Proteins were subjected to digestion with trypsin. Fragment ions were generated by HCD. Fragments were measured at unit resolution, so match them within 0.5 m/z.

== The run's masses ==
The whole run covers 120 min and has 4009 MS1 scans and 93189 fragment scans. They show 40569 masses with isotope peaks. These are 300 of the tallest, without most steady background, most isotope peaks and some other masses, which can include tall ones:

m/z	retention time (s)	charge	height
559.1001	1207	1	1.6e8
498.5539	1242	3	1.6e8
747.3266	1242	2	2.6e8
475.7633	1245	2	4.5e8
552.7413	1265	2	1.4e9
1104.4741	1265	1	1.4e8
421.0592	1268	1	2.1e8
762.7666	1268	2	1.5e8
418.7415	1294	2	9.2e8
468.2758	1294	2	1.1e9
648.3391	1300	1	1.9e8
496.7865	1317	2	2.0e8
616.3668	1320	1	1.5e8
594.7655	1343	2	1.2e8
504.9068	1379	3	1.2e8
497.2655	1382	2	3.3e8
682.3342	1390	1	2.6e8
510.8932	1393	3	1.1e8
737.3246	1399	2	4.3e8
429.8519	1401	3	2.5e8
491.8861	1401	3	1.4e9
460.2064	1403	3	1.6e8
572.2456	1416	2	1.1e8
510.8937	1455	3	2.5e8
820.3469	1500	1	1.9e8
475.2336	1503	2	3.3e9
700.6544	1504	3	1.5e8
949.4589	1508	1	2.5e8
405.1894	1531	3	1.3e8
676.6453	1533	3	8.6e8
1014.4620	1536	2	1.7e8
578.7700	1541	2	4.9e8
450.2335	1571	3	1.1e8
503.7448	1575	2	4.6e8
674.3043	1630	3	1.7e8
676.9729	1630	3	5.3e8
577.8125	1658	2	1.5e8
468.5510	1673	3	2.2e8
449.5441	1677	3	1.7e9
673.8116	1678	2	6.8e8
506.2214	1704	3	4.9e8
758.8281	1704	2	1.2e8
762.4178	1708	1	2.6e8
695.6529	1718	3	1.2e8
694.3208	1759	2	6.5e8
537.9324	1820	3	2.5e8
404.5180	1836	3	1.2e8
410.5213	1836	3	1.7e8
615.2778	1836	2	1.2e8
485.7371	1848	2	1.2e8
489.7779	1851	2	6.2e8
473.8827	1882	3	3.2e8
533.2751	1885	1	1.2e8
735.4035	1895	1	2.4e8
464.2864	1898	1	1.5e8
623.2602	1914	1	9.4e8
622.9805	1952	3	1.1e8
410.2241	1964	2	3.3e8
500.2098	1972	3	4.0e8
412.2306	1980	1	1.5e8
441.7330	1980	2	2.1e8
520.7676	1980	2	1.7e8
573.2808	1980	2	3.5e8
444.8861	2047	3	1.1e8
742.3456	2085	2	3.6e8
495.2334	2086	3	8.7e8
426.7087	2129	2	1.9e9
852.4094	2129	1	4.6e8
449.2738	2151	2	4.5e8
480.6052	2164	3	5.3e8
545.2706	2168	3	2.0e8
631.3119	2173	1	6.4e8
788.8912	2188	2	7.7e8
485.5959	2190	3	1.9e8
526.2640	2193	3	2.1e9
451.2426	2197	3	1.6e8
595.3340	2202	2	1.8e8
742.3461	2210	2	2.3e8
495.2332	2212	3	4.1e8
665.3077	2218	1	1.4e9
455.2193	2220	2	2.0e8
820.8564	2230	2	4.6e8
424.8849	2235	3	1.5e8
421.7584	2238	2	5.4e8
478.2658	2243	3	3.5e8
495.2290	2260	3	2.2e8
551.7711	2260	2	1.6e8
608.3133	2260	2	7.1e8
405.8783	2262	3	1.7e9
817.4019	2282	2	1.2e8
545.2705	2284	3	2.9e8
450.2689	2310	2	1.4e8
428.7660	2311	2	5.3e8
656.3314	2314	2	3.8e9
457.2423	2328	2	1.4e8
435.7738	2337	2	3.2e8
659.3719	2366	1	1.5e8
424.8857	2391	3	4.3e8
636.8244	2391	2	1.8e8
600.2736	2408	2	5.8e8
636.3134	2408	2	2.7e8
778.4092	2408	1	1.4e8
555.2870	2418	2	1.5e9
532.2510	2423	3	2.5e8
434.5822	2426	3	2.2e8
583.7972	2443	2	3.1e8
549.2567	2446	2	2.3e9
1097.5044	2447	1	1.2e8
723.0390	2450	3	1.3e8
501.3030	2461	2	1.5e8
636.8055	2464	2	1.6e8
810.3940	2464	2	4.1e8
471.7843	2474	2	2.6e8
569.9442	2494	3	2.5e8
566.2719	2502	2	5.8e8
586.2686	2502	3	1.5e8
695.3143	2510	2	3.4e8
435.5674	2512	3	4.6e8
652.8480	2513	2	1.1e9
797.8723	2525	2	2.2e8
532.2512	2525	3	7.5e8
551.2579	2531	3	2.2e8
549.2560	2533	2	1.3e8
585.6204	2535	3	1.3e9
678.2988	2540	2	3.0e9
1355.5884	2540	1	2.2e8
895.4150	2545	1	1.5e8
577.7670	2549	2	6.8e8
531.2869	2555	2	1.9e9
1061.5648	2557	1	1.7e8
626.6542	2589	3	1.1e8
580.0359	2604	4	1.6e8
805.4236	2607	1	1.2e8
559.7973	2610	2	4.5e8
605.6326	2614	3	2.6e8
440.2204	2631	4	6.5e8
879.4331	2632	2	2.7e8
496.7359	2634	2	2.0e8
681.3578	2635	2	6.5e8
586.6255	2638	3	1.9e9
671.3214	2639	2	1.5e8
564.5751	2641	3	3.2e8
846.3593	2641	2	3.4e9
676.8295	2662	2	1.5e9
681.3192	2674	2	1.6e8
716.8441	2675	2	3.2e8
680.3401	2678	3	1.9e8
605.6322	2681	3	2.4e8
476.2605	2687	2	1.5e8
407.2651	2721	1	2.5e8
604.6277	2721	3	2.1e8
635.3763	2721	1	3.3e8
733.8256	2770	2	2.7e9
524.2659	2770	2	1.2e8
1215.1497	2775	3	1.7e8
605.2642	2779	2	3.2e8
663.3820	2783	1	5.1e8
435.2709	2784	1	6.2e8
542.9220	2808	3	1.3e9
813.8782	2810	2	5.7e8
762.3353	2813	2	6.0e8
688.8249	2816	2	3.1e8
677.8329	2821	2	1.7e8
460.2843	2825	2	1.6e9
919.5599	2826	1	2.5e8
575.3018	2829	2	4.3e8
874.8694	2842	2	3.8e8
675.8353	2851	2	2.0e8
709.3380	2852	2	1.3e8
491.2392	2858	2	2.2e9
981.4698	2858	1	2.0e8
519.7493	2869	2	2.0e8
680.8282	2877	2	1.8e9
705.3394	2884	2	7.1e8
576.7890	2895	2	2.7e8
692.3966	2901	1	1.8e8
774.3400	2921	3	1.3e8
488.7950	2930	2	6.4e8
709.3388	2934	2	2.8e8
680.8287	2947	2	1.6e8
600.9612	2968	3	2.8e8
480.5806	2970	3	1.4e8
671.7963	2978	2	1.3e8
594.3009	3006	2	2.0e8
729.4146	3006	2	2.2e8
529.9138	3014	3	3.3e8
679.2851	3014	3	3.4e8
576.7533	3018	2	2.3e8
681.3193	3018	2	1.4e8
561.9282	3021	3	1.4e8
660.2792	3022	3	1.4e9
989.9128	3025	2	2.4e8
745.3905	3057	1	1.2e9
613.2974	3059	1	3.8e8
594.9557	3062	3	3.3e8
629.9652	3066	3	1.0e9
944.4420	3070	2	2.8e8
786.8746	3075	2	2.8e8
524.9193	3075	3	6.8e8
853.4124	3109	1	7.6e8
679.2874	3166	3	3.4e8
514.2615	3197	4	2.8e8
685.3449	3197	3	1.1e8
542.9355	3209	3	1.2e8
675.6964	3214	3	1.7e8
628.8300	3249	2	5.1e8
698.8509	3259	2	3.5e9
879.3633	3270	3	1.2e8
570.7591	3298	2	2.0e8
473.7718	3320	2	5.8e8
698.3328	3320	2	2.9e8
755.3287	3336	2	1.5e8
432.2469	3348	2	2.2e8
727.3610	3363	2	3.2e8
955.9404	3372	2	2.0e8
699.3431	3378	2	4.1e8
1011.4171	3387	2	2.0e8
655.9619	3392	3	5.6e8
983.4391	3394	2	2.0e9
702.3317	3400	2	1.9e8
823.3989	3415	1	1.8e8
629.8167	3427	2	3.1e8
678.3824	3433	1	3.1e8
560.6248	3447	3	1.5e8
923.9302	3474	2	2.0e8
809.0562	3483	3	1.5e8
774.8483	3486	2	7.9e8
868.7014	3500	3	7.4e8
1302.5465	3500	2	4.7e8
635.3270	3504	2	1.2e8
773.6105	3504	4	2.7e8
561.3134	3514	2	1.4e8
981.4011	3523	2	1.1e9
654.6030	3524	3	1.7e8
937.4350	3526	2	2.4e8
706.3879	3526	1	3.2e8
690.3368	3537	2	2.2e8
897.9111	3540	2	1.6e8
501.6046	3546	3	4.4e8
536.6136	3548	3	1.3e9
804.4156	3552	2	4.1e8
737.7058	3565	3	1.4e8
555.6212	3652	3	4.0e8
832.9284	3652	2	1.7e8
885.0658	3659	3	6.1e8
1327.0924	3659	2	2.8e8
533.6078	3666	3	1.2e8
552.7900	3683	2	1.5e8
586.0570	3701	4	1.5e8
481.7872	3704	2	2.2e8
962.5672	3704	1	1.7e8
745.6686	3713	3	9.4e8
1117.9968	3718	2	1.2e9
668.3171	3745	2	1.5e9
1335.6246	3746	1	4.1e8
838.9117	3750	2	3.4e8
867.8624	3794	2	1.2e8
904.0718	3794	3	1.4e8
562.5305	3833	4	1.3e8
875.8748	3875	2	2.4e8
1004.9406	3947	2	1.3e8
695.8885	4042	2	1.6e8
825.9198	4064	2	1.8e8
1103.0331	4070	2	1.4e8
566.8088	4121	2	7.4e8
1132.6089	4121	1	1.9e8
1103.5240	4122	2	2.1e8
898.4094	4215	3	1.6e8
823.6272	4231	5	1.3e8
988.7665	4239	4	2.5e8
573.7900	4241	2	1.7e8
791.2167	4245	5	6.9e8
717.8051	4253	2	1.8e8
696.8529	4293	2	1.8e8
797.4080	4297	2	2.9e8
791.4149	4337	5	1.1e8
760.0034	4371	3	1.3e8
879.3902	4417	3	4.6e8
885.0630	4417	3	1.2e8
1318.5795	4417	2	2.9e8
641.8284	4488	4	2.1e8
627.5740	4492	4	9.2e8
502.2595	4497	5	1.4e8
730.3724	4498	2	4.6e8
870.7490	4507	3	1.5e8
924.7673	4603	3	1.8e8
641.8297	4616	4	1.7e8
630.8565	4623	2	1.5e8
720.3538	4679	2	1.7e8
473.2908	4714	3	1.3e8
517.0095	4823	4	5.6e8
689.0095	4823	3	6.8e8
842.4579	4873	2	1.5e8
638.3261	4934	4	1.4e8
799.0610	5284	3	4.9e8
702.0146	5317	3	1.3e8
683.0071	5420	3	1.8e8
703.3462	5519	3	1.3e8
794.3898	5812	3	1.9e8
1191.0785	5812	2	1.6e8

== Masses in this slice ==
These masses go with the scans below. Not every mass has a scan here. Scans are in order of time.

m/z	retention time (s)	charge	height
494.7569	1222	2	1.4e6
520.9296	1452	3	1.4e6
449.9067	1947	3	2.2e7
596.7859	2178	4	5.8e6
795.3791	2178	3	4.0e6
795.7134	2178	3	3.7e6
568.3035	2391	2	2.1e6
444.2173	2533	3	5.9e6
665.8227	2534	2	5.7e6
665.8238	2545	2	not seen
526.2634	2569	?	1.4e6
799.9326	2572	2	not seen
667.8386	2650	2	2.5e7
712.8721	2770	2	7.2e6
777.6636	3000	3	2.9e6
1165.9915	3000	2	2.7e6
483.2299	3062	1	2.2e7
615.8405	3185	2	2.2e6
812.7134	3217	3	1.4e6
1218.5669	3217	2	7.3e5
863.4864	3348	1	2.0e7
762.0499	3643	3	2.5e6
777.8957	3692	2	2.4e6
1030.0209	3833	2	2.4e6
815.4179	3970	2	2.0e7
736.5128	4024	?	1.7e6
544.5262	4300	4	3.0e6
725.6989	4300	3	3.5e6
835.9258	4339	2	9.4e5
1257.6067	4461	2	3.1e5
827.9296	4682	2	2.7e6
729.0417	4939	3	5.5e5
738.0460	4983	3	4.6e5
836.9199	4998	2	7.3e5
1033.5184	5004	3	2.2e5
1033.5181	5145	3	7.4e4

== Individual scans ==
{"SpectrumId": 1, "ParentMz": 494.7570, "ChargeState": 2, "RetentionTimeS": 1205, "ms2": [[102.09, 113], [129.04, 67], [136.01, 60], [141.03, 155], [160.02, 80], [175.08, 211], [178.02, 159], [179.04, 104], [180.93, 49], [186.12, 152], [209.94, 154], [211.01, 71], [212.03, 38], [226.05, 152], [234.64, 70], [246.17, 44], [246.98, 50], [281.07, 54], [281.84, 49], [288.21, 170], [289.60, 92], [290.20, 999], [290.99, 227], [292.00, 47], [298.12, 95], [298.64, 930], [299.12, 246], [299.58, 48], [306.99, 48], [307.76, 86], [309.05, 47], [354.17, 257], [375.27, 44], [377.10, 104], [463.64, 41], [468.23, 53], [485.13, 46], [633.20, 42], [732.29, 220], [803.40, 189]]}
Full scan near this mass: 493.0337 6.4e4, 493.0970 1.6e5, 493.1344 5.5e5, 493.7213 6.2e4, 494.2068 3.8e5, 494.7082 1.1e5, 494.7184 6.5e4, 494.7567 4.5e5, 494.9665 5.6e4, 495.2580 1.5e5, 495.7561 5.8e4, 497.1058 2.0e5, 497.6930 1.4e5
Proposed peptide: unassigned

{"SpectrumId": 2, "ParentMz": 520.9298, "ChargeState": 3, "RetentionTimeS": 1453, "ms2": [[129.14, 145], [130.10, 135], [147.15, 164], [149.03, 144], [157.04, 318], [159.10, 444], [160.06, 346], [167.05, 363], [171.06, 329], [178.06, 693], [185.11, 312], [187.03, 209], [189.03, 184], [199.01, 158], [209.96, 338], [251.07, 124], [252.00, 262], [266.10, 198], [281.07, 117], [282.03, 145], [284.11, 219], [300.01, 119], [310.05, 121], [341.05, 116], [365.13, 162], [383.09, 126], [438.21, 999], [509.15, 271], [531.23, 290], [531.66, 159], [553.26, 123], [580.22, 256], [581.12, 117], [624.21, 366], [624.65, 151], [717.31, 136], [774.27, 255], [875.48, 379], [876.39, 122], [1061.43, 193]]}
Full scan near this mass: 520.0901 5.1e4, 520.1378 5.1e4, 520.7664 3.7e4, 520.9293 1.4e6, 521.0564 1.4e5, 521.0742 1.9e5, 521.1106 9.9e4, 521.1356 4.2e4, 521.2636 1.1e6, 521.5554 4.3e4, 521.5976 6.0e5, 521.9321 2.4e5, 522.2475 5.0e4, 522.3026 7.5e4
Proposed peptide: ESPSVSVTGHAAPGHK 99%
What each peak is:
| m/z | ion |
|---|---|
| 438.21 | y4 |
| 875.48 | y9 |
| 624.21 | y13^2+ |
| 171.06 | y3^2+ |
| 531.23 | y11^2+ |
| 509.15 | y5 |
| 580.22 | y6 |
| 774.27 | y8 |
| 284.11 | y2 |
| 266.10 | y2-H2O |
| 1061.43 | y11 |
| 189.03 | a2 |
| 147.15 | y1 |
| 199.01 | b2-H2O |
| 129.14 | y1-H2O |
| 717.31 | y7 |
| 383.09 | b4-H2O |
| 553.26 | b12-H2O^2+ |
| 876.39 | y9 isotope |
| 581.12 | y6 isotope |
| 341.05 | y3 |

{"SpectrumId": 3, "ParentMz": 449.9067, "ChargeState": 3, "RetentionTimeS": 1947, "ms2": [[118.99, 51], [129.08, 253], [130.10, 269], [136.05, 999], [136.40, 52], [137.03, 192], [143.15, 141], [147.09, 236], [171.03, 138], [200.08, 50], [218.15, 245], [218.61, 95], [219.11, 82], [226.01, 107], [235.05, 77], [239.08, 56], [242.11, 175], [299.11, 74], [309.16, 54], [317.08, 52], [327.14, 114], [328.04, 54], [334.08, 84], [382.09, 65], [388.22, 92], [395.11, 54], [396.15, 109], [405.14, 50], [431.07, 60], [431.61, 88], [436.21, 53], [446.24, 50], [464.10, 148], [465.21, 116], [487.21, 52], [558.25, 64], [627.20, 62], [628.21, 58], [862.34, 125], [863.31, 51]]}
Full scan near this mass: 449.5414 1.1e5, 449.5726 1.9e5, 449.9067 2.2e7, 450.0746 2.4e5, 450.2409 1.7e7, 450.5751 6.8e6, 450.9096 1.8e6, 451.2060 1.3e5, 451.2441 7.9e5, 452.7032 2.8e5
Proposed peptide: PQTHYYAVAVAK 99%
What each peak is:
| m/z | ion |
|---|---|
| 136.05 | Imm-Y |
| 130.10 | y1-NH3 |
| 129.08 | y1-H2O |
| 218.15 | y2 |
| 147.09 | y1 |
| 464.10 | b4 |
| 327.14 | b3 |
| 396.15 | b6^2+ |
| 226.01 | b2 |
| 388.22 | y4 |
| 431.61 | b7^2+ |
| 558.25 | y6 |
| 627.20 | b5 |
| 309.16 | b3-H2O |
| 436.21 | a4 |
| 487.21 | y5 |
| 317.08 | y3 |
| 200.08 | y2-H2O |
| 446.24 | b4-H2O |

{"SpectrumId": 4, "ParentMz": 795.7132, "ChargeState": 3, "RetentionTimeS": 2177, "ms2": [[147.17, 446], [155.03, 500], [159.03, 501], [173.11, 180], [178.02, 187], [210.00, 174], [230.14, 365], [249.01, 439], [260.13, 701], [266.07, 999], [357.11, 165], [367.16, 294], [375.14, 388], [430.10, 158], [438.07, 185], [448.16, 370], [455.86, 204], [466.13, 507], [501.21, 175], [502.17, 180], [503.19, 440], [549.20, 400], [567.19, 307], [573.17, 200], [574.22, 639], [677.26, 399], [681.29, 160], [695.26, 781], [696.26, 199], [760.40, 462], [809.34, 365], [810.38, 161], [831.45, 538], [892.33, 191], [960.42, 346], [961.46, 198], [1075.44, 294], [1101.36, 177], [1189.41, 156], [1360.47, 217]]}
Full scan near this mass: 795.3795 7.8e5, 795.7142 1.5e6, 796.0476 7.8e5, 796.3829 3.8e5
Proposed peptide: HQTVTQNTNGNNDEAWAKDLK at M+1 98%
What each peak is:
| m/z | ion |
|---|---|
| 266.07 | b2 |
| 695.26 | b6 |
| 260.13 | y2 |
| 574.22 | y5 |
| 831.45 | y7 |
| 466.13 | b4 |
| 159.03 | Imm-W |
| 760.40 | y6 |
| 147.17 | y1 |
| 503.19 | y4 |
| 249.01 | b2-NH3 |
| 549.20 | b5-H2O |
| 677.26 | b6-H2O |
| 375.14 | y3 |
| 448.16 | b4-H2O |
| 809.34 | b7 |
| 960.42 | y8 |
| 567.19 | b5 |
| 367.16 | b3 |
| 1075.44 | y9 |
| 1360.47 | y12 |
| 455.86 | b8^2+ |
| 696.26 | b6 isotope |
| 961.46 | y8 isotope |
| 892.33 | b8-H2O |
| 357.11 | y3-H2O |
| 810.38 | b7 isotope |
| 681.29 | y12^2+ |
| 1189.41 | y10 |

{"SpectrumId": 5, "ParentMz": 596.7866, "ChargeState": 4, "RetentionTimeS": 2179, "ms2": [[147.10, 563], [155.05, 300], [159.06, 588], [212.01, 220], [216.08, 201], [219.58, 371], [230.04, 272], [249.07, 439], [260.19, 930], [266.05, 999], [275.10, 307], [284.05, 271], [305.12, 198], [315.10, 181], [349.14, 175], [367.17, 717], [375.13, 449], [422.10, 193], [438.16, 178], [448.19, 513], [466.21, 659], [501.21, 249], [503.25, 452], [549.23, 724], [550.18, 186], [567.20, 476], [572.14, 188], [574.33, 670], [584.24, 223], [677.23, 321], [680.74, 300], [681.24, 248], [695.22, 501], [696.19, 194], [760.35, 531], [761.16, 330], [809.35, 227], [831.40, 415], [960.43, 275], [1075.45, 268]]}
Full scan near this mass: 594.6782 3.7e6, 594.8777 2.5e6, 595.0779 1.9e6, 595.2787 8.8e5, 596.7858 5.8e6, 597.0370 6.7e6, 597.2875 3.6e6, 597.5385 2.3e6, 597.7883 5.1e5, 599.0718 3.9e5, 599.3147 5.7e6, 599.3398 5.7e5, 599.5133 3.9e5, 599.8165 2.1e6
Proposed peptide: HQTVTQNTNGNNDEAWAKDLK 99%
What each peak is:
| m/z | ion |
|---|---|
| 266.05 | b2 |
| 260.19 | y2 |
| 549.23 | b5-H2O |
| 367.17 | b3 |
| 574.33 | y5 |
| 466.21 | b4 |
| 159.06 | Imm-W |
| 147.10 | y1 |
| 760.35 | y6 |
| 448.19 | b4-H2O |
| 695.22 | b6 |
| 567.20 | b5 |
| 503.25 | y4 |
| 375.13 | y3 |
| 249.07 | b2-NH3 |
| 831.40 | y7 |
| 761.16 | y6 isotope |
| 677.23 | b6-H2O |
| 680.74 | y12^2+ |
| 960.43 | y8 |
| 284.05 | b5^2+ |
| 1075.45 | y9 |
| 809.35 | b7 |
| 696.19 | b6 isotope |
| 438.16 | a4 |
| 349.14 | b3-H2O |

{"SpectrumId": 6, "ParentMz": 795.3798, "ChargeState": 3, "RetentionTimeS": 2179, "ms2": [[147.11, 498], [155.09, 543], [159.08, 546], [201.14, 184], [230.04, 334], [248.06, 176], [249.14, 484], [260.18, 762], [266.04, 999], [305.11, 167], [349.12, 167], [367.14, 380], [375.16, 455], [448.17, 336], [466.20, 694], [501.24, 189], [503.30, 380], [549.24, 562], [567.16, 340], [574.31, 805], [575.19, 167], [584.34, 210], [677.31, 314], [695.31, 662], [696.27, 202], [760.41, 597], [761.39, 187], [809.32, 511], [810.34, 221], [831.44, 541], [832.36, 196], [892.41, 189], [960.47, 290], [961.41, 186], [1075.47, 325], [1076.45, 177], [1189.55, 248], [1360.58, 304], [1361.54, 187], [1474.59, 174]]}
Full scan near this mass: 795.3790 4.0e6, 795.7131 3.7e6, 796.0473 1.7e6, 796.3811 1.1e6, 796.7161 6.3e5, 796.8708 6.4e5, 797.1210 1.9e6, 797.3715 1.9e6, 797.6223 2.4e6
The same neutral mass as scan 5, in a different charge state and at about the same time. Recurring here: that scan's y2, y3, y4, y5, y6, y7, y8 and y9.
Proposed peptide: HQTVTQNTNGNNDEAWAKDLK 99%
What each peak is:
| m/z | ion |
|---|---|
| 266.04 | b2 |
| 574.31 | y5 |
| 260.18 | y2 |
| 466.20 | b4 |
| 695.31 | b6 |
| 760.41 | y6 |
| 549.24 | b5-H2O |
| 159.08 | Imm-W |
| 831.44 | y7 |
| 809.32 | b7 |
| 147.11 | y1 |
| 375.16 | y3 |
| 503.30 | y4 |
| 367.14 | b3 |
| 567.16 | b5 |
| 448.17 | b4-H2O |
| 1075.47 | y9 |
| 677.31 | b6-H2O |
| 1360.58 | y12 |
| 960.47 | y8 |
| 1189.55 | y10 |
| 810.34 | b7 isotope |
| 696.27 | b6 isotope |
| 832.36 | y7 isotope |
| 892.41 | b8-H2O |
| 761.39 | y6 isotope |
| 1361.54 | y12 isotope |
| 961.41 | y8 isotope |
| 1076.45 | y9 isotope |
| 248.06 | b2-H2O |
| 1474.59 | y13 |
| 349.12 | b3-H2O |
| 575.19 | y5 isotope |

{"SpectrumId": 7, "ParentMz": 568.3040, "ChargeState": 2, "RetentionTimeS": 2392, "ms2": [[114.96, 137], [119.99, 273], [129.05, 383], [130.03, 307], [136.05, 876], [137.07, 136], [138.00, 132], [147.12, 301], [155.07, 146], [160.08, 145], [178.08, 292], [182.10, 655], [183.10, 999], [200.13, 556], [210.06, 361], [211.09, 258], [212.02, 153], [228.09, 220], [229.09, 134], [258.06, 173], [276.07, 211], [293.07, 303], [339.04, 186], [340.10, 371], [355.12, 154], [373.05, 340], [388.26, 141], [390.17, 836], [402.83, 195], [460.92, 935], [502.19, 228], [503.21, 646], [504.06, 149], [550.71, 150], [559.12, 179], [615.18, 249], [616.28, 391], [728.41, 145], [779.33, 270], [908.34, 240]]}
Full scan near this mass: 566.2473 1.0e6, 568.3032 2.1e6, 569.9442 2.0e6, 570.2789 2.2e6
Proposed peptide: QVEYLINEK 99%
What each peak is:
| m/z | ion |
|---|---|
| 136.05 | Imm-Y |
| 390.17 | y3 |
| 503.21 | y4 |
| 200.13 | a2 |
| 616.28 | y5 |
| 129.05 | y1-H2O |
| 340.10 | b3-NH3 |
| 210.06 | b2-H2O |
| 147.12 | y1 |
| 779.33 | y6 |
| 615.18 | b5-H2O |
| 908.34 | y7 |
| 502.19 | b4-H2O |
| 228.09 | b2 |
| 276.07 | y2 |
| 339.04 | b3-H2O |
| 559.12 | precursor-H2O^2+ |
| 258.06 | y2-H2O |
| 504.06 | y4 isotope |
| 728.41 | b6-H2O |

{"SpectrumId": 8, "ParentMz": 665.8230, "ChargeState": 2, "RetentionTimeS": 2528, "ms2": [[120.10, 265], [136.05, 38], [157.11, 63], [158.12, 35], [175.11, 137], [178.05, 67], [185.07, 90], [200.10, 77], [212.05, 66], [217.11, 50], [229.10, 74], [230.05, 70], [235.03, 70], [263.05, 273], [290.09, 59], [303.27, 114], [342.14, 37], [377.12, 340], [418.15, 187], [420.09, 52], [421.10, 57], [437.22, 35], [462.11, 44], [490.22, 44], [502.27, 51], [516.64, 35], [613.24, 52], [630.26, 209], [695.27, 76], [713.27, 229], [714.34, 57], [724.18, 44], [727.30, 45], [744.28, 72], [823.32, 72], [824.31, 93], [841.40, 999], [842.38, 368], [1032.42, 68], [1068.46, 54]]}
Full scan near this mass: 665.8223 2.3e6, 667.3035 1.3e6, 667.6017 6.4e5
Proposed peptide: FDNLPNPDDRK 99%
What each peak is:
| m/z | ion |
|---|---|
| 841.40 | y7 |
| 842.38 | y7 isotope |
| 377.12 | b3 |
| 263.05 | b2 |
| 630.26 | y5 |
| 418.15 | y3 |
| 303.27 | y2 |
| 824.31 | y7-NH3 |
| 744.28 | y6 |
| 823.32 | y7-H2O |
| 235.03 | a2 |
| 421.10 | y7^2+ |
| 1068.46 | y9 |
| 613.24 | y5-NH3 |
| 727.30 | y6-NH3 |
| 490.22 | b4 |
| 462.11 | a4 |

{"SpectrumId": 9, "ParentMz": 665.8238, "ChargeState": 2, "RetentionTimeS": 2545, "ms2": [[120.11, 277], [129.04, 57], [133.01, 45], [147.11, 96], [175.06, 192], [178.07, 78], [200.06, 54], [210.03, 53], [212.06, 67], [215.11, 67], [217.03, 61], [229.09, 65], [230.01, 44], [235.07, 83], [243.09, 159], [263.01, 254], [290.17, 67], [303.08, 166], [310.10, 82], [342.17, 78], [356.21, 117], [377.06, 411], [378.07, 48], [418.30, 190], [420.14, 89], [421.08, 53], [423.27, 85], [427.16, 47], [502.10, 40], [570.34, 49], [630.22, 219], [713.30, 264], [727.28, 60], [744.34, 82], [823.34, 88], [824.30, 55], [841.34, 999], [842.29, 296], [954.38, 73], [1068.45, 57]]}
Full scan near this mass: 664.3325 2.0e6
Same precursor as scan 8 and at about the same time. Recurring here: scan 8's b2, b3, y2, y3, y5, y6, y7 and y9.
Proposed peptide: FDNLPNPDDRK 99%
What each peak is:
| m/z | ion |
|---|---|
| 841.34 | y7 |
| 377.06 | b3 |
| 842.29 | y7 isotope |
| 263.01 | b2 |
| 630.22 | y5 |
| 418.30 | y3 |
| 303.08 | y2 |
| 147.11 | y1 |
| 823.34 | y7-H2O |
| 235.07 | a2 |
| 744.34 | y6 |
| 954.38 | y8 |
| 727.28 | y6-NH3 |
| 1068.45 | y9 |
| 129.04 | y1-H2O |
| 378.07 | b3 isotope |

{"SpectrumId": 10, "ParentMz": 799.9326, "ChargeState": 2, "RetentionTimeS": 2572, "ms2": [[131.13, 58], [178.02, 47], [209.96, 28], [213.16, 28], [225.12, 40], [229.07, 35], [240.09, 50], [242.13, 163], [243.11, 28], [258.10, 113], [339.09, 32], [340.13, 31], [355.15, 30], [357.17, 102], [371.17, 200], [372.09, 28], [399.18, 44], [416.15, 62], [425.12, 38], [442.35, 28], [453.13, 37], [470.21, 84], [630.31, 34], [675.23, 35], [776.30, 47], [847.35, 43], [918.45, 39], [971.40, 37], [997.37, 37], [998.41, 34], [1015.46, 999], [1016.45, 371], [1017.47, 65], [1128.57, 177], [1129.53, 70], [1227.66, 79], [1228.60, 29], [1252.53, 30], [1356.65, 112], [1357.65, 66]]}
Proposed peptide: IQEVLPAATTASPGSR at M+1 99%
What each peak is:
| m/z | ion |
|---|---|
| 1015.46 | y11 |
| 1016.45 | y11 isotope |
| 371.17 | b3 |
| 1128.57 | y12 |
| 242.13 | b2 |
| 1356.65 | y14 |
| 470.21 | b4 |
| 1227.66 | y13 |
| 1129.53 | y12 isotope |
| 1357.65 | y14 isotope |
| 416.15 | y4 |
| 776.30 | y8 |
| 399.18 | y4-NH3 |
| 847.35 | y9 |
| 225.12 | b2-NH3 |
| 918.45 | y10 |
| 453.13 | b4-NH3 |
| 997.37 | y11-H2O |
| 675.23 | y7 |
| 1228.60 | y13 isotope |
| 372.09 | b3 isotope |
| 442.35 | a4 |

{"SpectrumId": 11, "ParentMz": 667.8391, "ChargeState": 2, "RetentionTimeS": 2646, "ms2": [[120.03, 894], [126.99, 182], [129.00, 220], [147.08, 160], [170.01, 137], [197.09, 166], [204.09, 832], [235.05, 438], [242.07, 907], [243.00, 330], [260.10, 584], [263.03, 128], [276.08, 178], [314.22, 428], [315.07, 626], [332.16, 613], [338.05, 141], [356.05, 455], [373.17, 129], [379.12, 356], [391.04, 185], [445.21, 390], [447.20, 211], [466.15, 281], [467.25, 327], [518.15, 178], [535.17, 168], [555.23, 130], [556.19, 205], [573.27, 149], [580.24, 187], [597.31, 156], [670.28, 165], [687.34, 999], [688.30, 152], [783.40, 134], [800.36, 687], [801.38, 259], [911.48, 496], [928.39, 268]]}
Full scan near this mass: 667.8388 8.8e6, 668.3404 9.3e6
Proposed peptide: GSDFQLNQLQGK 99%
What each peak is:
| m/z | ion |
|---|---|
| 687.34 | y6 |
| 242.07 | b3-H2O |
| 120.03 | Imm-F |
| 204.09 | y2 |
| 800.36 | y7 |
| 332.16 | y3 |
| 260.10 | b3 |
| 314.22 | y3-H2O |
| 445.21 | y4 |
| 379.12 | a4 |
| 928.39 | y8 |
| 801.38 | y7 isotope |
| 129.00 | y1-H2O |
| 556.19 | y5-NH3 |
| 126.99 | b2-H2O |
| 518.15 | b5-NH3 |
| 535.17 | b5 |
| 670.28 | y6-NH3 |
| 147.08 | y1 |
| 688.30 | y6 isotope |
| 573.27 | y5 |
| 783.40 | y7-NH3 |
| 555.23 | y5-H2O |

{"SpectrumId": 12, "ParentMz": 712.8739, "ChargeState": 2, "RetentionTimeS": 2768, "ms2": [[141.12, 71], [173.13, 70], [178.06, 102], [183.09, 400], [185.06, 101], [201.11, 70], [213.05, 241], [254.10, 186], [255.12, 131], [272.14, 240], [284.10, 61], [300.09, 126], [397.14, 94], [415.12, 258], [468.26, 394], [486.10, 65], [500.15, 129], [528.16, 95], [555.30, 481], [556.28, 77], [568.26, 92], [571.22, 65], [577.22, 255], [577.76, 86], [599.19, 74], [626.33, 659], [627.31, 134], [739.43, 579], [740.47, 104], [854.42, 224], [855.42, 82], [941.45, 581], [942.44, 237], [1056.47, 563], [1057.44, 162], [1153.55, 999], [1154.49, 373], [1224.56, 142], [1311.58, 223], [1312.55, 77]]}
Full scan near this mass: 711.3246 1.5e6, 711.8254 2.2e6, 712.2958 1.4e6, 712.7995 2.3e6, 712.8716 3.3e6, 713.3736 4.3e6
Proposed peptide: ISAPDSDLASPVPR 99%
What each peak is:
| m/z | ion |
|---|---|
| 1153.55 | y11 |
| 626.33 | y6 |
| 941.45 | y9 |
| 739.43 | y7 |
| 1056.47 | y10 |
| 555.30 | y5 |
| 183.09 | b2-H2O |
| 468.26 | y4 |
| 1154.49 | y11 isotope |
| 577.22 | y11^2+ |
| 272.14 | y2 or b3 |
| 942.44 | y9 isotope |
| 854.42 | y8 |
| 1311.58 | y13 |
| 254.10 | b3-H2O or y2-H2O |
| 1057.44 | y10 isotope |
| 1224.56 | y12 |
| 627.31 | y6 isotope |
| 740.47 | y7 isotope |
| 568.26 | y11-H2O^2+ |
| 855.42 | y8 isotope |
| 556.28 | y5 isotope |
| 1312.55 | y13 isotope |
| 173.13 | a2 |
| 201.11 | b2 |
| 571.22 | b6 |

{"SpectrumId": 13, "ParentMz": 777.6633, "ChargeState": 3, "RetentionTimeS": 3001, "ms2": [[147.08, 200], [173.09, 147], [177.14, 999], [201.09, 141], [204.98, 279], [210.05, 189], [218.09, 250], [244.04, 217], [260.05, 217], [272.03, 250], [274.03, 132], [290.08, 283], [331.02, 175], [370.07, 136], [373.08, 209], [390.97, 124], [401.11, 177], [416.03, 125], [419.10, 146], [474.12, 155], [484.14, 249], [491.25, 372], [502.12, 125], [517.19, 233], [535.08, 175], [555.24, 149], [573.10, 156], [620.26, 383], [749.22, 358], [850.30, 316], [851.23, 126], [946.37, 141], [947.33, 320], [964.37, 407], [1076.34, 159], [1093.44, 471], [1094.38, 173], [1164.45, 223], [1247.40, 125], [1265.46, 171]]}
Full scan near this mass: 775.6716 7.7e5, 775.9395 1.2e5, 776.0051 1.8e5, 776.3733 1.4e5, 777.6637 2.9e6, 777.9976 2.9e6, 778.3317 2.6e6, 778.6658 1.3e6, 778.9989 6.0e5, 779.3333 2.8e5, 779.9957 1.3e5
Proposed peptide: GFSDGAIEC[Carbamidomethyl]ETAENTEEC[Carbamidomethyl]IAK 99%
What each peak is:
| m/z | ion |
|---|---|
| 177.14 | a2 |
| 1093.44 | y9 |
| 964.37 | y8 |
| 620.26 | y5 |
| 491.25 | y4 |
| 749.22 | y6 |
| 947.33 | y8-NH3 |
| 850.30 | y7 |
| 204.98 | b2 |
| 218.09 | y2 |
| 517.19 | b6-H2O |
| 1164.45 | y10 |
| 147.08 | y1 |
| 535.08 | b6 |
| 331.02 | y3 |
| 1094.38 | y9 isotope |
| 1265.46 | y11 |
| 1076.34 | y9-NH3 |
| 474.12 | y4-NH3 |
| 946.37 | y8-H2O |
| 201.09 | y2-NH3 |
| 274.03 | b3-H2O |
| 851.23 | y7 isotope |

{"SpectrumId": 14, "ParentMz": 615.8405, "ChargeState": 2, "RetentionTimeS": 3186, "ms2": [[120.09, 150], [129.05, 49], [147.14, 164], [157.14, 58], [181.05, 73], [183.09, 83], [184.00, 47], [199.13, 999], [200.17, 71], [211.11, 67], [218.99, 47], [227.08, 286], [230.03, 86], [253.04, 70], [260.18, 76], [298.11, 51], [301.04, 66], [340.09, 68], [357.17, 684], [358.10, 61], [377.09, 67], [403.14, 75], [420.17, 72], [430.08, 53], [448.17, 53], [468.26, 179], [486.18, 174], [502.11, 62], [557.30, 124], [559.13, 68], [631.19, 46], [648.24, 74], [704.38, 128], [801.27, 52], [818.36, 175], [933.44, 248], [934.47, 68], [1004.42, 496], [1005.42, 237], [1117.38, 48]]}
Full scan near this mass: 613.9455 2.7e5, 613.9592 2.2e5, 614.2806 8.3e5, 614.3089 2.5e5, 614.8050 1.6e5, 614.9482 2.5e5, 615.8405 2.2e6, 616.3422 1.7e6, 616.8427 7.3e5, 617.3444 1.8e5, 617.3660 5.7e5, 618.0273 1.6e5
Proposed peptide: LIAN[Deamidated]NFAEPLK 95%
What each peak is:
| m/z | ion |
|---|---|
| 199.13 | a2 |
| 357.17 | y3 |
| 1004.42 | y9 |
| 227.08 | b2 |
| 933.44 | y8 |
| 1005.42 | y9 isotope |
| 468.26 | y4-H2O |
| 818.36 | y7 |
| 486.18 | y4 |
| 147.14 | y1 |
| 120.09 | Imm-F |
| 704.38 | y6 |
| 557.30 | y5 |
| 260.18 | y2 |
| 340.09 | y3-NH3 |
| 934.47 | y8 isotope |
| 358.10 | y3 isotope |
| 801.27 | y7-NH3 |
| 298.11 | b3 |
| 129.05 | y1-H2O |

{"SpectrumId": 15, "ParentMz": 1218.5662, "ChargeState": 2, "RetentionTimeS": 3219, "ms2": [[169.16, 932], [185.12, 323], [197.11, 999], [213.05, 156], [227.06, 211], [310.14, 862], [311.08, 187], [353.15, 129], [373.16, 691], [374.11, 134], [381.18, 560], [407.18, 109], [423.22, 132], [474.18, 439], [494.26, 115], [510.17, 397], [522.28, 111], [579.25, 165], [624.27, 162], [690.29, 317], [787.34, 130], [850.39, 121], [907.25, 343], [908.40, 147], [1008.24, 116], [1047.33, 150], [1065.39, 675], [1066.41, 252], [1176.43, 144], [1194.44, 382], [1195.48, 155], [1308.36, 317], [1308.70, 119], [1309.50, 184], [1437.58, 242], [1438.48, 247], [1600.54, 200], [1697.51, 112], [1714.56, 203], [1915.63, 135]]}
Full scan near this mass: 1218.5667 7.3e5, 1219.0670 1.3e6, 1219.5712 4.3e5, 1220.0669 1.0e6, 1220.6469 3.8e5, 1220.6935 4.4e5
Proposed peptide: LVPVLAENYENEGTGC[Carbamidomethyl]TDTPEK 99%
What each peak is:
| m/z | ion |
|---|---|
| 310.14 | b3 |
| 373.16 | y3 |
| 1065.39 | y10 |
| 381.18 | a4 |
| 474.18 | y4 |
| 1194.44 | y11 |
| 907.25 | y8 |
| 185.12 | a2 |
| 690.29 | y6 |
| 1308.36 | y12 |
| 1066.41 | y10 isotope |
| 1438.48 | y13 isotope |
| 1437.58 | y13 |
| 1714.56 | y15 |
| 1600.54 | y14 |
| 213.05 | b2 |
| 1195.48 | y11 isotope |
| 1047.33 | y10-H2O |
| 908.40 | y8 isotope |
| 1176.43 | y11-H2O |
| 374.11 | y3 isotope |
| 850.39 | y7 |
| 1008.24 | y9 |
| 494.26 | a5 |
| 1697.51 | y15-NH3 |
| 522.28 | b5 |

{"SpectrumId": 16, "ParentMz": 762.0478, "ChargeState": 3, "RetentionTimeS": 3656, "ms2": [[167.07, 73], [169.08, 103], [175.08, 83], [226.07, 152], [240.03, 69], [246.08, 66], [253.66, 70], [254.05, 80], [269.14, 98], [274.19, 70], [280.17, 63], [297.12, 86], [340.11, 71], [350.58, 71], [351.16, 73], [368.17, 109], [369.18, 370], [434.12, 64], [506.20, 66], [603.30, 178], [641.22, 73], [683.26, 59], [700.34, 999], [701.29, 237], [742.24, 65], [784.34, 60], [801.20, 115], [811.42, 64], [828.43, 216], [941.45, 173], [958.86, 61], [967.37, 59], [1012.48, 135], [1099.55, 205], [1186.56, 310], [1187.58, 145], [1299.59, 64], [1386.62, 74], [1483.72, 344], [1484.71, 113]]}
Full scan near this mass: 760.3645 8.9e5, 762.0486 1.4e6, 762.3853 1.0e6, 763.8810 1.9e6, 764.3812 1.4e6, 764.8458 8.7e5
Proposed peptide: AGPAAC[Carbamidomethyl]LC[Carbamidomethyl]PSLSSALQPPHPPR 99%
What each peak is:
| m/z | ion |
|---|---|
| 700.34 | y6 |
| 369.18 | y3 |
| 1483.72 | y14 |
| 1186.56 | y11 |
| 701.29 | y6 isotope |
| 828.43 | y7 |
| 1099.55 | y10 |
| 603.30 | y5 |
| 941.45 | y8 |
| 226.07 | b3 |
| 1187.58 | y11 isotope |
| 1012.48 | y9 |
| 801.20 | b8 |
| 1484.71 | y14 isotope |
| 368.17 | b5 |
| 269.14 | a4 |
| 297.12 | b4 |
| 175.08 | y1 |
| 1386.62 | y13 |
| 641.22 | b7 |
| 340.11 | a5 |
| 350.58 | y6^2+ |
| 253.66 | y4^2+ |
| 506.20 | y4 |
| 742.24 | y14^2+ |
| 1299.59 | y12 |
| 434.12 | y12^3+ |
| 811.42 | y7-NH3 |
| 967.37 | b10-H2O |
| 683.26 | y6-NH3 |

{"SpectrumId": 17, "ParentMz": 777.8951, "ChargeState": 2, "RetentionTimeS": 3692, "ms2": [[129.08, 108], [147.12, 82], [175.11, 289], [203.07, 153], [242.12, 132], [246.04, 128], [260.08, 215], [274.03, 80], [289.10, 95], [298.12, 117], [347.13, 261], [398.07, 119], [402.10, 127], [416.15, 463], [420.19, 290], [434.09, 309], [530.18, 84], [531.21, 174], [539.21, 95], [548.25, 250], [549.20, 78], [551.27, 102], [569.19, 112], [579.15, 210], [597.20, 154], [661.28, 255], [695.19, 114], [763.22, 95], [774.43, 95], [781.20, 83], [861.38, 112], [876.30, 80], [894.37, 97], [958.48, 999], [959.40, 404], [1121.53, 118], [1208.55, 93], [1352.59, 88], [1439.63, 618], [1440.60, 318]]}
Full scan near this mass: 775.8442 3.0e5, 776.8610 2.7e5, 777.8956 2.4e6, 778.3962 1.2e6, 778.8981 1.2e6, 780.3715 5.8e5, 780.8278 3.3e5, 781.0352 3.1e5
Proposed peptide: SSGTSYPDVLKC[Carbamidomethyl]LK 90%
What each peak is:
| m/z | ion |
|---|---|
| 420.19 | y3 or b5 |
| 175.11 | b2 |
| 661.28 | y5 |
| 548.25 | y4 |
| 260.08 | y2 |
| 531.21 | y4-NH3 |
| 242.12 | y2-H2O |
| 402.10 | b5-H2O or y3-H2O |
| 129.08 | y1-H2O |
| 894.37 | b9 |
| 530.18 | y4-H2O |
| 147.12 | y1 or a2 |
| 876.30 | b9-H2O |
| 549.20 | y4 isotope |

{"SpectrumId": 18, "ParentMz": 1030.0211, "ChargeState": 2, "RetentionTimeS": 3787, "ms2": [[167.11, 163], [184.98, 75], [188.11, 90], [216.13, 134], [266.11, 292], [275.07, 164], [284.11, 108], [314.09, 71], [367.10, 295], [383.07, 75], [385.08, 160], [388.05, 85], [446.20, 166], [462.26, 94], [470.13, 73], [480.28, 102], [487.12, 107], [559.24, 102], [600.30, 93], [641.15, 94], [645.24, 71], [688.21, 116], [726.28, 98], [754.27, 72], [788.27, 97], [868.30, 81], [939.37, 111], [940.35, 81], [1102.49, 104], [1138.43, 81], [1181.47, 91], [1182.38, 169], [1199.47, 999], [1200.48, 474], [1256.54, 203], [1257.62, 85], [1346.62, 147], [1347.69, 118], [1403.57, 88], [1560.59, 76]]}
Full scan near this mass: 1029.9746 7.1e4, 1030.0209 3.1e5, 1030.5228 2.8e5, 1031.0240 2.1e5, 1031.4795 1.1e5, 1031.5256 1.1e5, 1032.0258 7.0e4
Proposed peptide: no reliable match

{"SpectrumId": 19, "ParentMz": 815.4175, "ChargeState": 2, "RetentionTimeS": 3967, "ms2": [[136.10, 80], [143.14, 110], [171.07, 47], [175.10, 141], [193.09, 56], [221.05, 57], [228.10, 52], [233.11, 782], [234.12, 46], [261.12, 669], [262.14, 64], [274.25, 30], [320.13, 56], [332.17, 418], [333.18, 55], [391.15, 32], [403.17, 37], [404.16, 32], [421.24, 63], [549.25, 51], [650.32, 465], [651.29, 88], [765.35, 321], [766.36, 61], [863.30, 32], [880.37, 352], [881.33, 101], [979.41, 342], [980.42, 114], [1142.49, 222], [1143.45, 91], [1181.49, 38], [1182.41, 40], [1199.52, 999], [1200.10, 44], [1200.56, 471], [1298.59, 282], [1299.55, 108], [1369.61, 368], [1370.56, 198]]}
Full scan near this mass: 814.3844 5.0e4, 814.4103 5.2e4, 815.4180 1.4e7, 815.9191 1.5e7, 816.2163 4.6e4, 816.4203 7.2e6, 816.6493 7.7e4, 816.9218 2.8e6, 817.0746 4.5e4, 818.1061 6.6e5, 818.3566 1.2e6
Proposed peptide: FIAVGYVDDTQFVR 99%
What each peak is:
| m/z | ion |
|---|---|
| 1199.52 | y10 |
| 233.11 | a2 |
| 261.12 | b2 |
| 650.32 | y5 |
| 332.17 | b3 |
| 1369.61 | y12 |
| 880.37 | y7 |
| 979.41 | y8 |
| 765.35 | y6 |
| 1298.59 | y11 |
| 1142.49 | y9 |
| 1370.56 | y12 isotope |
| 175.10 | y1 |
| 1299.55 | y11 isotope |
| 881.33 | y7 isotope |
| 1143.45 | y9 isotope |
| 651.29 | b6 |
| 136.10 | Imm-Y |
| 421.24 | y3 |
| 766.36 | y6 isotope |
| 549.25 | y4 |
| 1182.41 | y10-NH3 |
| 1181.49 | y10-H2O |
| 863.30 | y7-NH3 |
| 274.25 | y2 |

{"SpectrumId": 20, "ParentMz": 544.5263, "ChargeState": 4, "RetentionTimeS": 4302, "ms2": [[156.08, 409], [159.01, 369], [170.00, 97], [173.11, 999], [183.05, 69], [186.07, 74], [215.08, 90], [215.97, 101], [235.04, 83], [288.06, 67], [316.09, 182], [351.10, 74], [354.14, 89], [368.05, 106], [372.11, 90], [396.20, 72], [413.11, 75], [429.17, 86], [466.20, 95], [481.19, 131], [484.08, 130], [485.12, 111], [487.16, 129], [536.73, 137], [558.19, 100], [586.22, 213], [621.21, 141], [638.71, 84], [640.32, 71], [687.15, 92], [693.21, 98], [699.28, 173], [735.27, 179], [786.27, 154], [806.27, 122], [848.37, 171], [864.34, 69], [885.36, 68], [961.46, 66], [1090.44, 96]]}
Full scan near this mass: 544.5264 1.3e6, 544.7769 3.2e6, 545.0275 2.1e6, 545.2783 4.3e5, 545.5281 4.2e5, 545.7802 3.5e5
Proposed peptide: TVGGKEDVIWELLNHAQEH 99%
What each peak is:
| m/z | ion |
|---|---|
| 173.11 | a2 |
| 156.08 | y1 |
| 159.01 | Imm-W |
| 735.27 | y6 |
| 848.37 | y7 |
| 786.27 | b8 |
| 621.21 | y5 |
| 536.73 | y9-H2O^2+ |
| 481.19 | y8^2+ |
| 484.08 | y4 |
| 368.05 | y6^2+ |
| 1090.44 | y9 |
| 466.20 | y4-H2O |
| 638.71 | y10^2+ |
| 413.11 | y3 |
| 396.20 | y3-NH3 |
| 183.05 | b2-H2O |
| 961.46 | y8 |

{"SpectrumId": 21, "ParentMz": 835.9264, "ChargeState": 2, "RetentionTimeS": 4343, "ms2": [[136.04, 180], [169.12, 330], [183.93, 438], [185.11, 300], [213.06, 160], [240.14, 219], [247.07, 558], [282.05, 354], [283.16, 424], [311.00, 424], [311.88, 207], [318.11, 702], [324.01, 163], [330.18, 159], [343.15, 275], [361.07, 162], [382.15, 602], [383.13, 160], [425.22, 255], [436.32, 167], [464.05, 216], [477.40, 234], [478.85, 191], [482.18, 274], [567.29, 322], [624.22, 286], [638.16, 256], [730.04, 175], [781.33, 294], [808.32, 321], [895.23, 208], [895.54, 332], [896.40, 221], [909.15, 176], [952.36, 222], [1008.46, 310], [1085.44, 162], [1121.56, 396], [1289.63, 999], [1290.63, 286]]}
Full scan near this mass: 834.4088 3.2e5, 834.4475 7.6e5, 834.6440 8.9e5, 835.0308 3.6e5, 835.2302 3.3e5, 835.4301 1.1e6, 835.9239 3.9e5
Proposed peptide: M[Oxidation]YAPAILSLAAQYDK 99%
What each peak is:
| m/z | ion |
|---|---|
| 1289.63 | y12 |
| 382.15 | b3 |
| 283.16 | a2 |
| 311.00 | b2 |
| 1121.56 | y10 |
| 895.54 | y8 |
| 808.32 | y7 |
| 1008.46 | y9 |
| 624.22 | y5 |
| 1290.63 | y12 isotope |
| 425.22 | y3 |
| 896.40 | y8 isotope |
| 136.04 | Imm-Y |
| 383.13 | b3 isotope |

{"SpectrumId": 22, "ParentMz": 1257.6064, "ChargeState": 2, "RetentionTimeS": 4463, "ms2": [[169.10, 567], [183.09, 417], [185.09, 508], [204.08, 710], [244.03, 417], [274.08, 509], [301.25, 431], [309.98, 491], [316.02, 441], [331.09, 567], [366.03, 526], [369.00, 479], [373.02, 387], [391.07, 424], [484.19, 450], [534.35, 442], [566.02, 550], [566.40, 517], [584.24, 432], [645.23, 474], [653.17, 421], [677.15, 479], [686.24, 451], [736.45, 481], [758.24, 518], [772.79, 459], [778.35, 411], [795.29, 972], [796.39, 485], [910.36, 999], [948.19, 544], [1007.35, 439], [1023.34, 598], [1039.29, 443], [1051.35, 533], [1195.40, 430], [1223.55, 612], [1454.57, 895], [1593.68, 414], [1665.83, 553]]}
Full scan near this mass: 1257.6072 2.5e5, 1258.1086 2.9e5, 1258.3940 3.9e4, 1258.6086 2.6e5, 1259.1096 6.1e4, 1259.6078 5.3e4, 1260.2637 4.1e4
Proposed peptide: IWEGEAYLVTEEALDTQAGQYK 90%
What each peak is:
| m/z | ion |
|---|---|
| 910.36 | y8 |
| 795.29 | y7 |
| 1223.55 | y11 |
| 1023.34 | y9 |
| 1665.83 | y15 |
| 566.02 | y5 |
| 309.98 | y2 |
| 796.39 | y7 isotope |
| 686.24 | b6 |

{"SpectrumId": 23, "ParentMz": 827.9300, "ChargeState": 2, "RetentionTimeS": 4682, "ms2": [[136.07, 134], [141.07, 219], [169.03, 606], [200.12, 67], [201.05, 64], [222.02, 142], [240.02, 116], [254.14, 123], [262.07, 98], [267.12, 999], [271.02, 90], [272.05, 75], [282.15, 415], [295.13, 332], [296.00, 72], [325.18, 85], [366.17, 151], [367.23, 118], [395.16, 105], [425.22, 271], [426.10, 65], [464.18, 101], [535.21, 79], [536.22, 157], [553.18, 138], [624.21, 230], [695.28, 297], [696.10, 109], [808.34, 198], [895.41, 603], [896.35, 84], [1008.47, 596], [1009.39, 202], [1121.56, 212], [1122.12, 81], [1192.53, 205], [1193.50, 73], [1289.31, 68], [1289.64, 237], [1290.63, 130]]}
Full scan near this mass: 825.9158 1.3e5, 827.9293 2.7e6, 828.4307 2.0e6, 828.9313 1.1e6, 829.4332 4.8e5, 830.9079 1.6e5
Relative to scan 21, this peptide measures about 15.99 Da lighter. The peaks in common include that scan's y3, y5, y7, y8, y9, y10 and y12. Shifted by that mass: that scan's b2 to 295.13, b3 to 366.17.
Proposed peptide: MYAPAILSLAAQYDK 99%
What each peak is:
| m/z | ion |
|---|---|
| 267.12 | a2 |
| 895.41 | y8 |
| 1008.47 | y9 |
| 295.13 | b2 |
| 695.28 | y6 |
| 425.22 | y3 |
| 1289.64 | y12 |
| 624.21 | y5 |
| 1121.56 | y10 |
| 1192.53 | y11 |
| 1009.39 | y9 isotope |
| 808.34 | y7 |
| 536.22 | y4-NH3 |
| 366.17 | b3 |
| 553.18 | y4 |
| 136.07 | Imm-Y |
| 1290.63 | y12 isotope |
| 696.10 | y6 isotope |
| 262.07 | y2 |
| 896.35 | y8 isotope |
| 535.21 | y4-H2O |
| 1193.50 | y11 isotope |
| 426.10 | y3 isotope |

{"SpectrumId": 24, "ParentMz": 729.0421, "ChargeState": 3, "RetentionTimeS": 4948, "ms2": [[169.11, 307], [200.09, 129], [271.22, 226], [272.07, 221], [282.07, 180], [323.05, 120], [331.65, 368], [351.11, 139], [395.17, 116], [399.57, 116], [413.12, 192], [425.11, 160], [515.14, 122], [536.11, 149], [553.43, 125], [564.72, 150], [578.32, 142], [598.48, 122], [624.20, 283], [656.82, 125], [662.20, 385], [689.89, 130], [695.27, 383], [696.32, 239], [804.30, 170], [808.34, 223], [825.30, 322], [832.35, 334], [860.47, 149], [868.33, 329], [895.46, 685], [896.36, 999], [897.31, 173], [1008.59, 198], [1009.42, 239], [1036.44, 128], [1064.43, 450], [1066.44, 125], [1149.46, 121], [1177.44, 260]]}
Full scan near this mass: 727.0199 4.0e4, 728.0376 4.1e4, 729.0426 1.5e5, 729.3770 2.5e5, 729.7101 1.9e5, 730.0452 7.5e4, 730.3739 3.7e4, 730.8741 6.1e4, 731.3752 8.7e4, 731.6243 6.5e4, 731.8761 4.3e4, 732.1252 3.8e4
Compared with scan 21, the neutral mass is about 514.27 Da heavier. Recurring here: that scan's y3, y5, y7, y8 and y9. Shifted by that mass: scan 21's b2 to 825.30 (b6 here), b3 to 896.36 (b7 here).
Proposed peptide: RNPFM[Oxidation]YAPAILSLAAQYDK 99%
What each peak is:
| m/z | ion |
|---|---|
| 896.36 | b7 |
| 895.46 | y8 |
| 1064.43 | b9 |
| 662.20 | b5 |
| 695.27 | y6 |
| 331.65 | b5^2+ |
| 868.33 | a7 |
| 825.30 | b6 |
| 624.20 | y5 |
| 1177.44 | b10 |
| 271.22 | b2 |
| 808.34 | y7 |
| 1008.59 | y9 |
| 413.12 | b6^2+ |
| 897.31 | b7 isotope |
| 425.11 | y3 |
| 536.11 | y4-NH3 |
| 351.11 | b3-NH3 |
| 515.14 | b4 |

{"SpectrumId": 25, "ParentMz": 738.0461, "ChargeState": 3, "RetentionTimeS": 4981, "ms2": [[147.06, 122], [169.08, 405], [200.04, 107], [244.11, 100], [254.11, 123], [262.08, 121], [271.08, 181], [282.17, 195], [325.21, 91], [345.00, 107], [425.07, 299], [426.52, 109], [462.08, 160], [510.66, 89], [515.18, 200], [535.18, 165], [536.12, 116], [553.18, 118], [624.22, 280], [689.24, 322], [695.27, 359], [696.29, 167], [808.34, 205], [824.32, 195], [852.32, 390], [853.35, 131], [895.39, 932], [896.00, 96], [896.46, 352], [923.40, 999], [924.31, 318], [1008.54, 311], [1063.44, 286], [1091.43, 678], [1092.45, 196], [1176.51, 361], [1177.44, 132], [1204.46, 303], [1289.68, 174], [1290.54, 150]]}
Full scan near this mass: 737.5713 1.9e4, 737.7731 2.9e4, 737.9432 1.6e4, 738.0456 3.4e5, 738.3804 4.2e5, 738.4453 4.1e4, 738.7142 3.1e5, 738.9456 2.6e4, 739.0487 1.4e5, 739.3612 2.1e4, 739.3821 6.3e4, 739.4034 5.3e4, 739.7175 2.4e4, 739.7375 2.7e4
Proposed peptide: [Carbamyl]-RNPFMYAPAILSLAAQYDK 25%; else another sequence or form 75%
What each peak is:
| m/z | ion |
|---|---|
| 923.40 | b7 |
| 895.39 | y8 |
| 1091.43 | b9 |
| 852.32 | b6 |
| 695.27 | y6 |
| 689.24 | b5 |
| 924.31 | b7 isotope |
| 1008.54 | y9 |
| 1204.46 | b10 |
| 425.07 | y3 |
| 624.22 | y5 |
| 808.34 | y7 |
| 1092.45 | b9 isotope |
| 824.32 | a6 |
| 1289.68 | y12 |
| 696.29 | y6 isotope |
| 535.18 | y4-H2O |
| 462.08 | b7^2+ |
| 1290.54 | y12 isotope |
| 853.35 | b6 isotope |
| 147.06 | y1 |
| 262.08 | y2 |
| 553.18 | y4 |
| 426.52 | b6^2+ |
| 200.04 | b1 |
| 345.00 | b5^2+ |
| 244.11 | y2-H2O |
| 510.66 | b8^2+ |

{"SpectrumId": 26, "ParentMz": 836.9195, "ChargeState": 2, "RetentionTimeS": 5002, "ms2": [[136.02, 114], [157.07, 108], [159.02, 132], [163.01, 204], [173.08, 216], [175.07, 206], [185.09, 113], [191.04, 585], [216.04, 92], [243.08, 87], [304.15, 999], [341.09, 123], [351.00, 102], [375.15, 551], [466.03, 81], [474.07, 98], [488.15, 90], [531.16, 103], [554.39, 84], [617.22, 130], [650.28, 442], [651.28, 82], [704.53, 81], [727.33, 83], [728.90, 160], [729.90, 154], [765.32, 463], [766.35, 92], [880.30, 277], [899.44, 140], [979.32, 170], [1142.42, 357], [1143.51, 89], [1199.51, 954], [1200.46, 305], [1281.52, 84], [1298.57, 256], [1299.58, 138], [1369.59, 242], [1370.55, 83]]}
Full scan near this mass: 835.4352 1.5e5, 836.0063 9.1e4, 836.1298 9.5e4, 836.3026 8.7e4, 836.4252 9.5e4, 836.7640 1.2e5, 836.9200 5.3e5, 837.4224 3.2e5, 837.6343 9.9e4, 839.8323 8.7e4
Against scan 19, this peptide measures about 43.00 Da heavier. Shared peaks include that scan's y5, y6, y7, y8, y9, y10, y11 and y12. Shifted by that mass: scan 19's b2 to 304.15, b3 to 375.15.
Proposed peptide: [Carbamyl]-FIAVGYVDDTQFVR 85%; else another sequence or form 15%
What each peak is:
| m/z | ion |
|---|---|
| 304.15 | b2 |
| 1199.51 | y10 |
| 191.04 | b1 |
| 375.15 | b3 |
| 765.32 | y6 |
| 650.28 | y5 |
| 1142.42 | y9 |
| 1200.46 | y10 isotope |
| 880.30 | y7 |
| 1298.57 | y11 |
| 1369.59 | y12 |
| 175.07 | y1 |
| 163.01 | a1 |
| 979.32 | y8 |
| 1299.58 | y11 isotope |
| 136.02 | Imm-Y |
| 157.07 | y1-H2O |
| 531.16 | b5 |
| 474.07 | b4 |
| 766.35 | y6 isotope |
| 1143.51 | y9 isotope |
| 1281.52 | y11-NH3 |
| 1370.55 | y12 isotope |
| 651.28 | y5 isotope |

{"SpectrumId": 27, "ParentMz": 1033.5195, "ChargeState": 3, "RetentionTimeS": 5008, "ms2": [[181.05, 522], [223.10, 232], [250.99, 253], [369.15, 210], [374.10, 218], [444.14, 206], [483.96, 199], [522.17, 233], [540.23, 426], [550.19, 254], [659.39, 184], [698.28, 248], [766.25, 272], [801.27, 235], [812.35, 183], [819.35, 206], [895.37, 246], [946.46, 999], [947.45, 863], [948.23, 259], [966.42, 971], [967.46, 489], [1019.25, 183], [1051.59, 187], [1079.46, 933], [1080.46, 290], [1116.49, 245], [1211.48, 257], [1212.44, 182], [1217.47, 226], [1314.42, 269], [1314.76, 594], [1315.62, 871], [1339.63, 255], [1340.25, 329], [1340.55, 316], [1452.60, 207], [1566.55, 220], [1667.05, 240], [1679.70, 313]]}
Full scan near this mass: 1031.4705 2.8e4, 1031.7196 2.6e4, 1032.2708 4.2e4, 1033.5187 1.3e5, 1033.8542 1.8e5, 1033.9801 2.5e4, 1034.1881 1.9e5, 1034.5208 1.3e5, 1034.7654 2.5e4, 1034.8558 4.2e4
Proposed peptide: HLEGLSEEAIMELNLPTGIPM[Carbamidomethyl]VYELDK 30%; else HLEGLSEEAIMELNLPTGIPMVYE[Carbamidomethyl]LDK 5%; else another sequence or form 65%
What each peak is, taking the likeliest candidate:
| m/z | ion |
|---|---|
| 966.42 | b9 |
| 1079.46 | b10 |
| 967.46 | b9 isotope |
| 540.23 | b10^2+ |
| 1679.70 | b15 |
| 1080.46 | b10 isotope |
| 766.25 | y6 or b7 |
| 1339.63 | b12 |
| 550.19 | b5 |
| 250.99 | b2 |
| 895.37 | b8 |
| 522.17 | a5 |
| 223.10 | a2 |
| 1566.55 | b14 |
| 1452.60 | b13 |
| 483.96 | b9^2+ |
| 1051.59 | y8 |

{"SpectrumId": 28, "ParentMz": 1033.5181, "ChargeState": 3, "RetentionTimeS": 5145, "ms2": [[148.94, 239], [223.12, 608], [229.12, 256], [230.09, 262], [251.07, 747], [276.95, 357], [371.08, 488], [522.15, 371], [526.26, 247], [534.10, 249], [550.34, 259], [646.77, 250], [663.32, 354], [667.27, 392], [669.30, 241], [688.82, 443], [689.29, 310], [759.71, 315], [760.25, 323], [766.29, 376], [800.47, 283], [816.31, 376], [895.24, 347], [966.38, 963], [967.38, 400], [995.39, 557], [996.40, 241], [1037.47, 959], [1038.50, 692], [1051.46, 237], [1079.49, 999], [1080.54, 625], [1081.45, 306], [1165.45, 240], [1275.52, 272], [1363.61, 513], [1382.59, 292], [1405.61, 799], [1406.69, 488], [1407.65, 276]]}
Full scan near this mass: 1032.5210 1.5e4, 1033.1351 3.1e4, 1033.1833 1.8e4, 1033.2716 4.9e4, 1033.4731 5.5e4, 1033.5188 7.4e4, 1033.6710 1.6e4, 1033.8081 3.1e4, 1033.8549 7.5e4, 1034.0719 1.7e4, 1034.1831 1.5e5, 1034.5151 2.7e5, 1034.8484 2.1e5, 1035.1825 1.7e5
Proposed peptide: HLEGLSEEAIMELNLPTGIPM[Carbamidomethyl]VYELDK 30%; else another sequence or form 70%
What each peak is:
| m/z | ion |
|---|---|
| 1079.49 | b10 |
| 966.38 | b9 |
| 251.07 | b2 |
| 1080.54 | b10 isotope |
| 223.12 | a2 |
| 967.38 | b9 isotope |
| 667.27 | y5 |
| 766.29 | y6 or b7 |
| 895.24 | b8 |
| 1275.52 | y22^2+ |
| 550.34 | b5 |
| 526.26 | y8^2+ |
| 1051.46 | y8 |

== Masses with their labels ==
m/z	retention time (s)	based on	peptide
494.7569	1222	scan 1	not assigned
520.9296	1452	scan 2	ESPSVSVTGHAAPGHK
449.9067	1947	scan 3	PQTHYYAVAVAK
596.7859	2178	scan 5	HQTVTQNTNGNNDEAWAKDLK
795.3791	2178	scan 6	HQTVTQNTNGNNDEAWAKDLK
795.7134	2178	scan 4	HQTVTQNTNGNNDEAWAKDLK at M+1
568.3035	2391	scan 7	QVEYLINEK
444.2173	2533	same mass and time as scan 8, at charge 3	FDNLPNPDDRK
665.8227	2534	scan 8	FDNLPNPDDRK
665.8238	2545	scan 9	FDNLPNPDDRK
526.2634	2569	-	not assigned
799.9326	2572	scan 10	IQEVLPAATTASPGSR at M+1
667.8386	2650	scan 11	GSDFQLNQLQGK
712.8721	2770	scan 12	ISAPDSDLASPVPR
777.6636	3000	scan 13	GFSDGAIEC[Carbamidomethyl]ETAENTEEC[Carbamidomethyl]IAK
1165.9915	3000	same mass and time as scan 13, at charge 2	GFSDGAIEC[Carbamidomethyl]ETAENTEEC[Carbamidomethyl]IAK
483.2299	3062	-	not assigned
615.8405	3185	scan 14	LIAN[Deamidated]NFAEPLK
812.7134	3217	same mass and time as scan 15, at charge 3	LVPVLAENYENEGTGC[Carbamidomethyl]TDTPEK
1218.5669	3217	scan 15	LVPVLAENYENEGTGC[Carbamidomethyl]TDTPEK
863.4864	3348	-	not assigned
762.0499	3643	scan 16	AGPAAC[Carbamidomethyl]LC[Carbamidomethyl]PSLSSALQPPHPPR
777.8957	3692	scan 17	SSGTSYPDVLKC[Carbamidomethyl]LK
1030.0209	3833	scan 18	not assigned
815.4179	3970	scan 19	FIAVGYVDDTQFVR
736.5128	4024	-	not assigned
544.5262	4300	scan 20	TVGGKEDVIWELLNHAQEH
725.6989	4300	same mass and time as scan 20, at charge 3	TVGGKEDVIWELLNHAQEH
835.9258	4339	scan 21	M[Oxidation]YAPAILSLAAQYDK
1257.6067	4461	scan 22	IWEGEAYLVTEEALDTQAGQYK
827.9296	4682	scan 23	MYAPAILSLAAQYDK
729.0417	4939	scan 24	RNPFM[Oxidation]YAPAILSLAAQYDK
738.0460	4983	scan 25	[Carbamyl]-RNPFMYAPAILSLAAQYDK (only a guess)
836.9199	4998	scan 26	[Carbamyl]-FIAVGYVDDTQFVR
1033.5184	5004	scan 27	HLEGLSEEAIMELNLPTGIPM[Carbamidomethyl]VYELDK (only a guess)
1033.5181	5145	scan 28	HLEGLSEEAIMELNLPTGIPM[Carbamidomethyl]VYELDK (only a guess)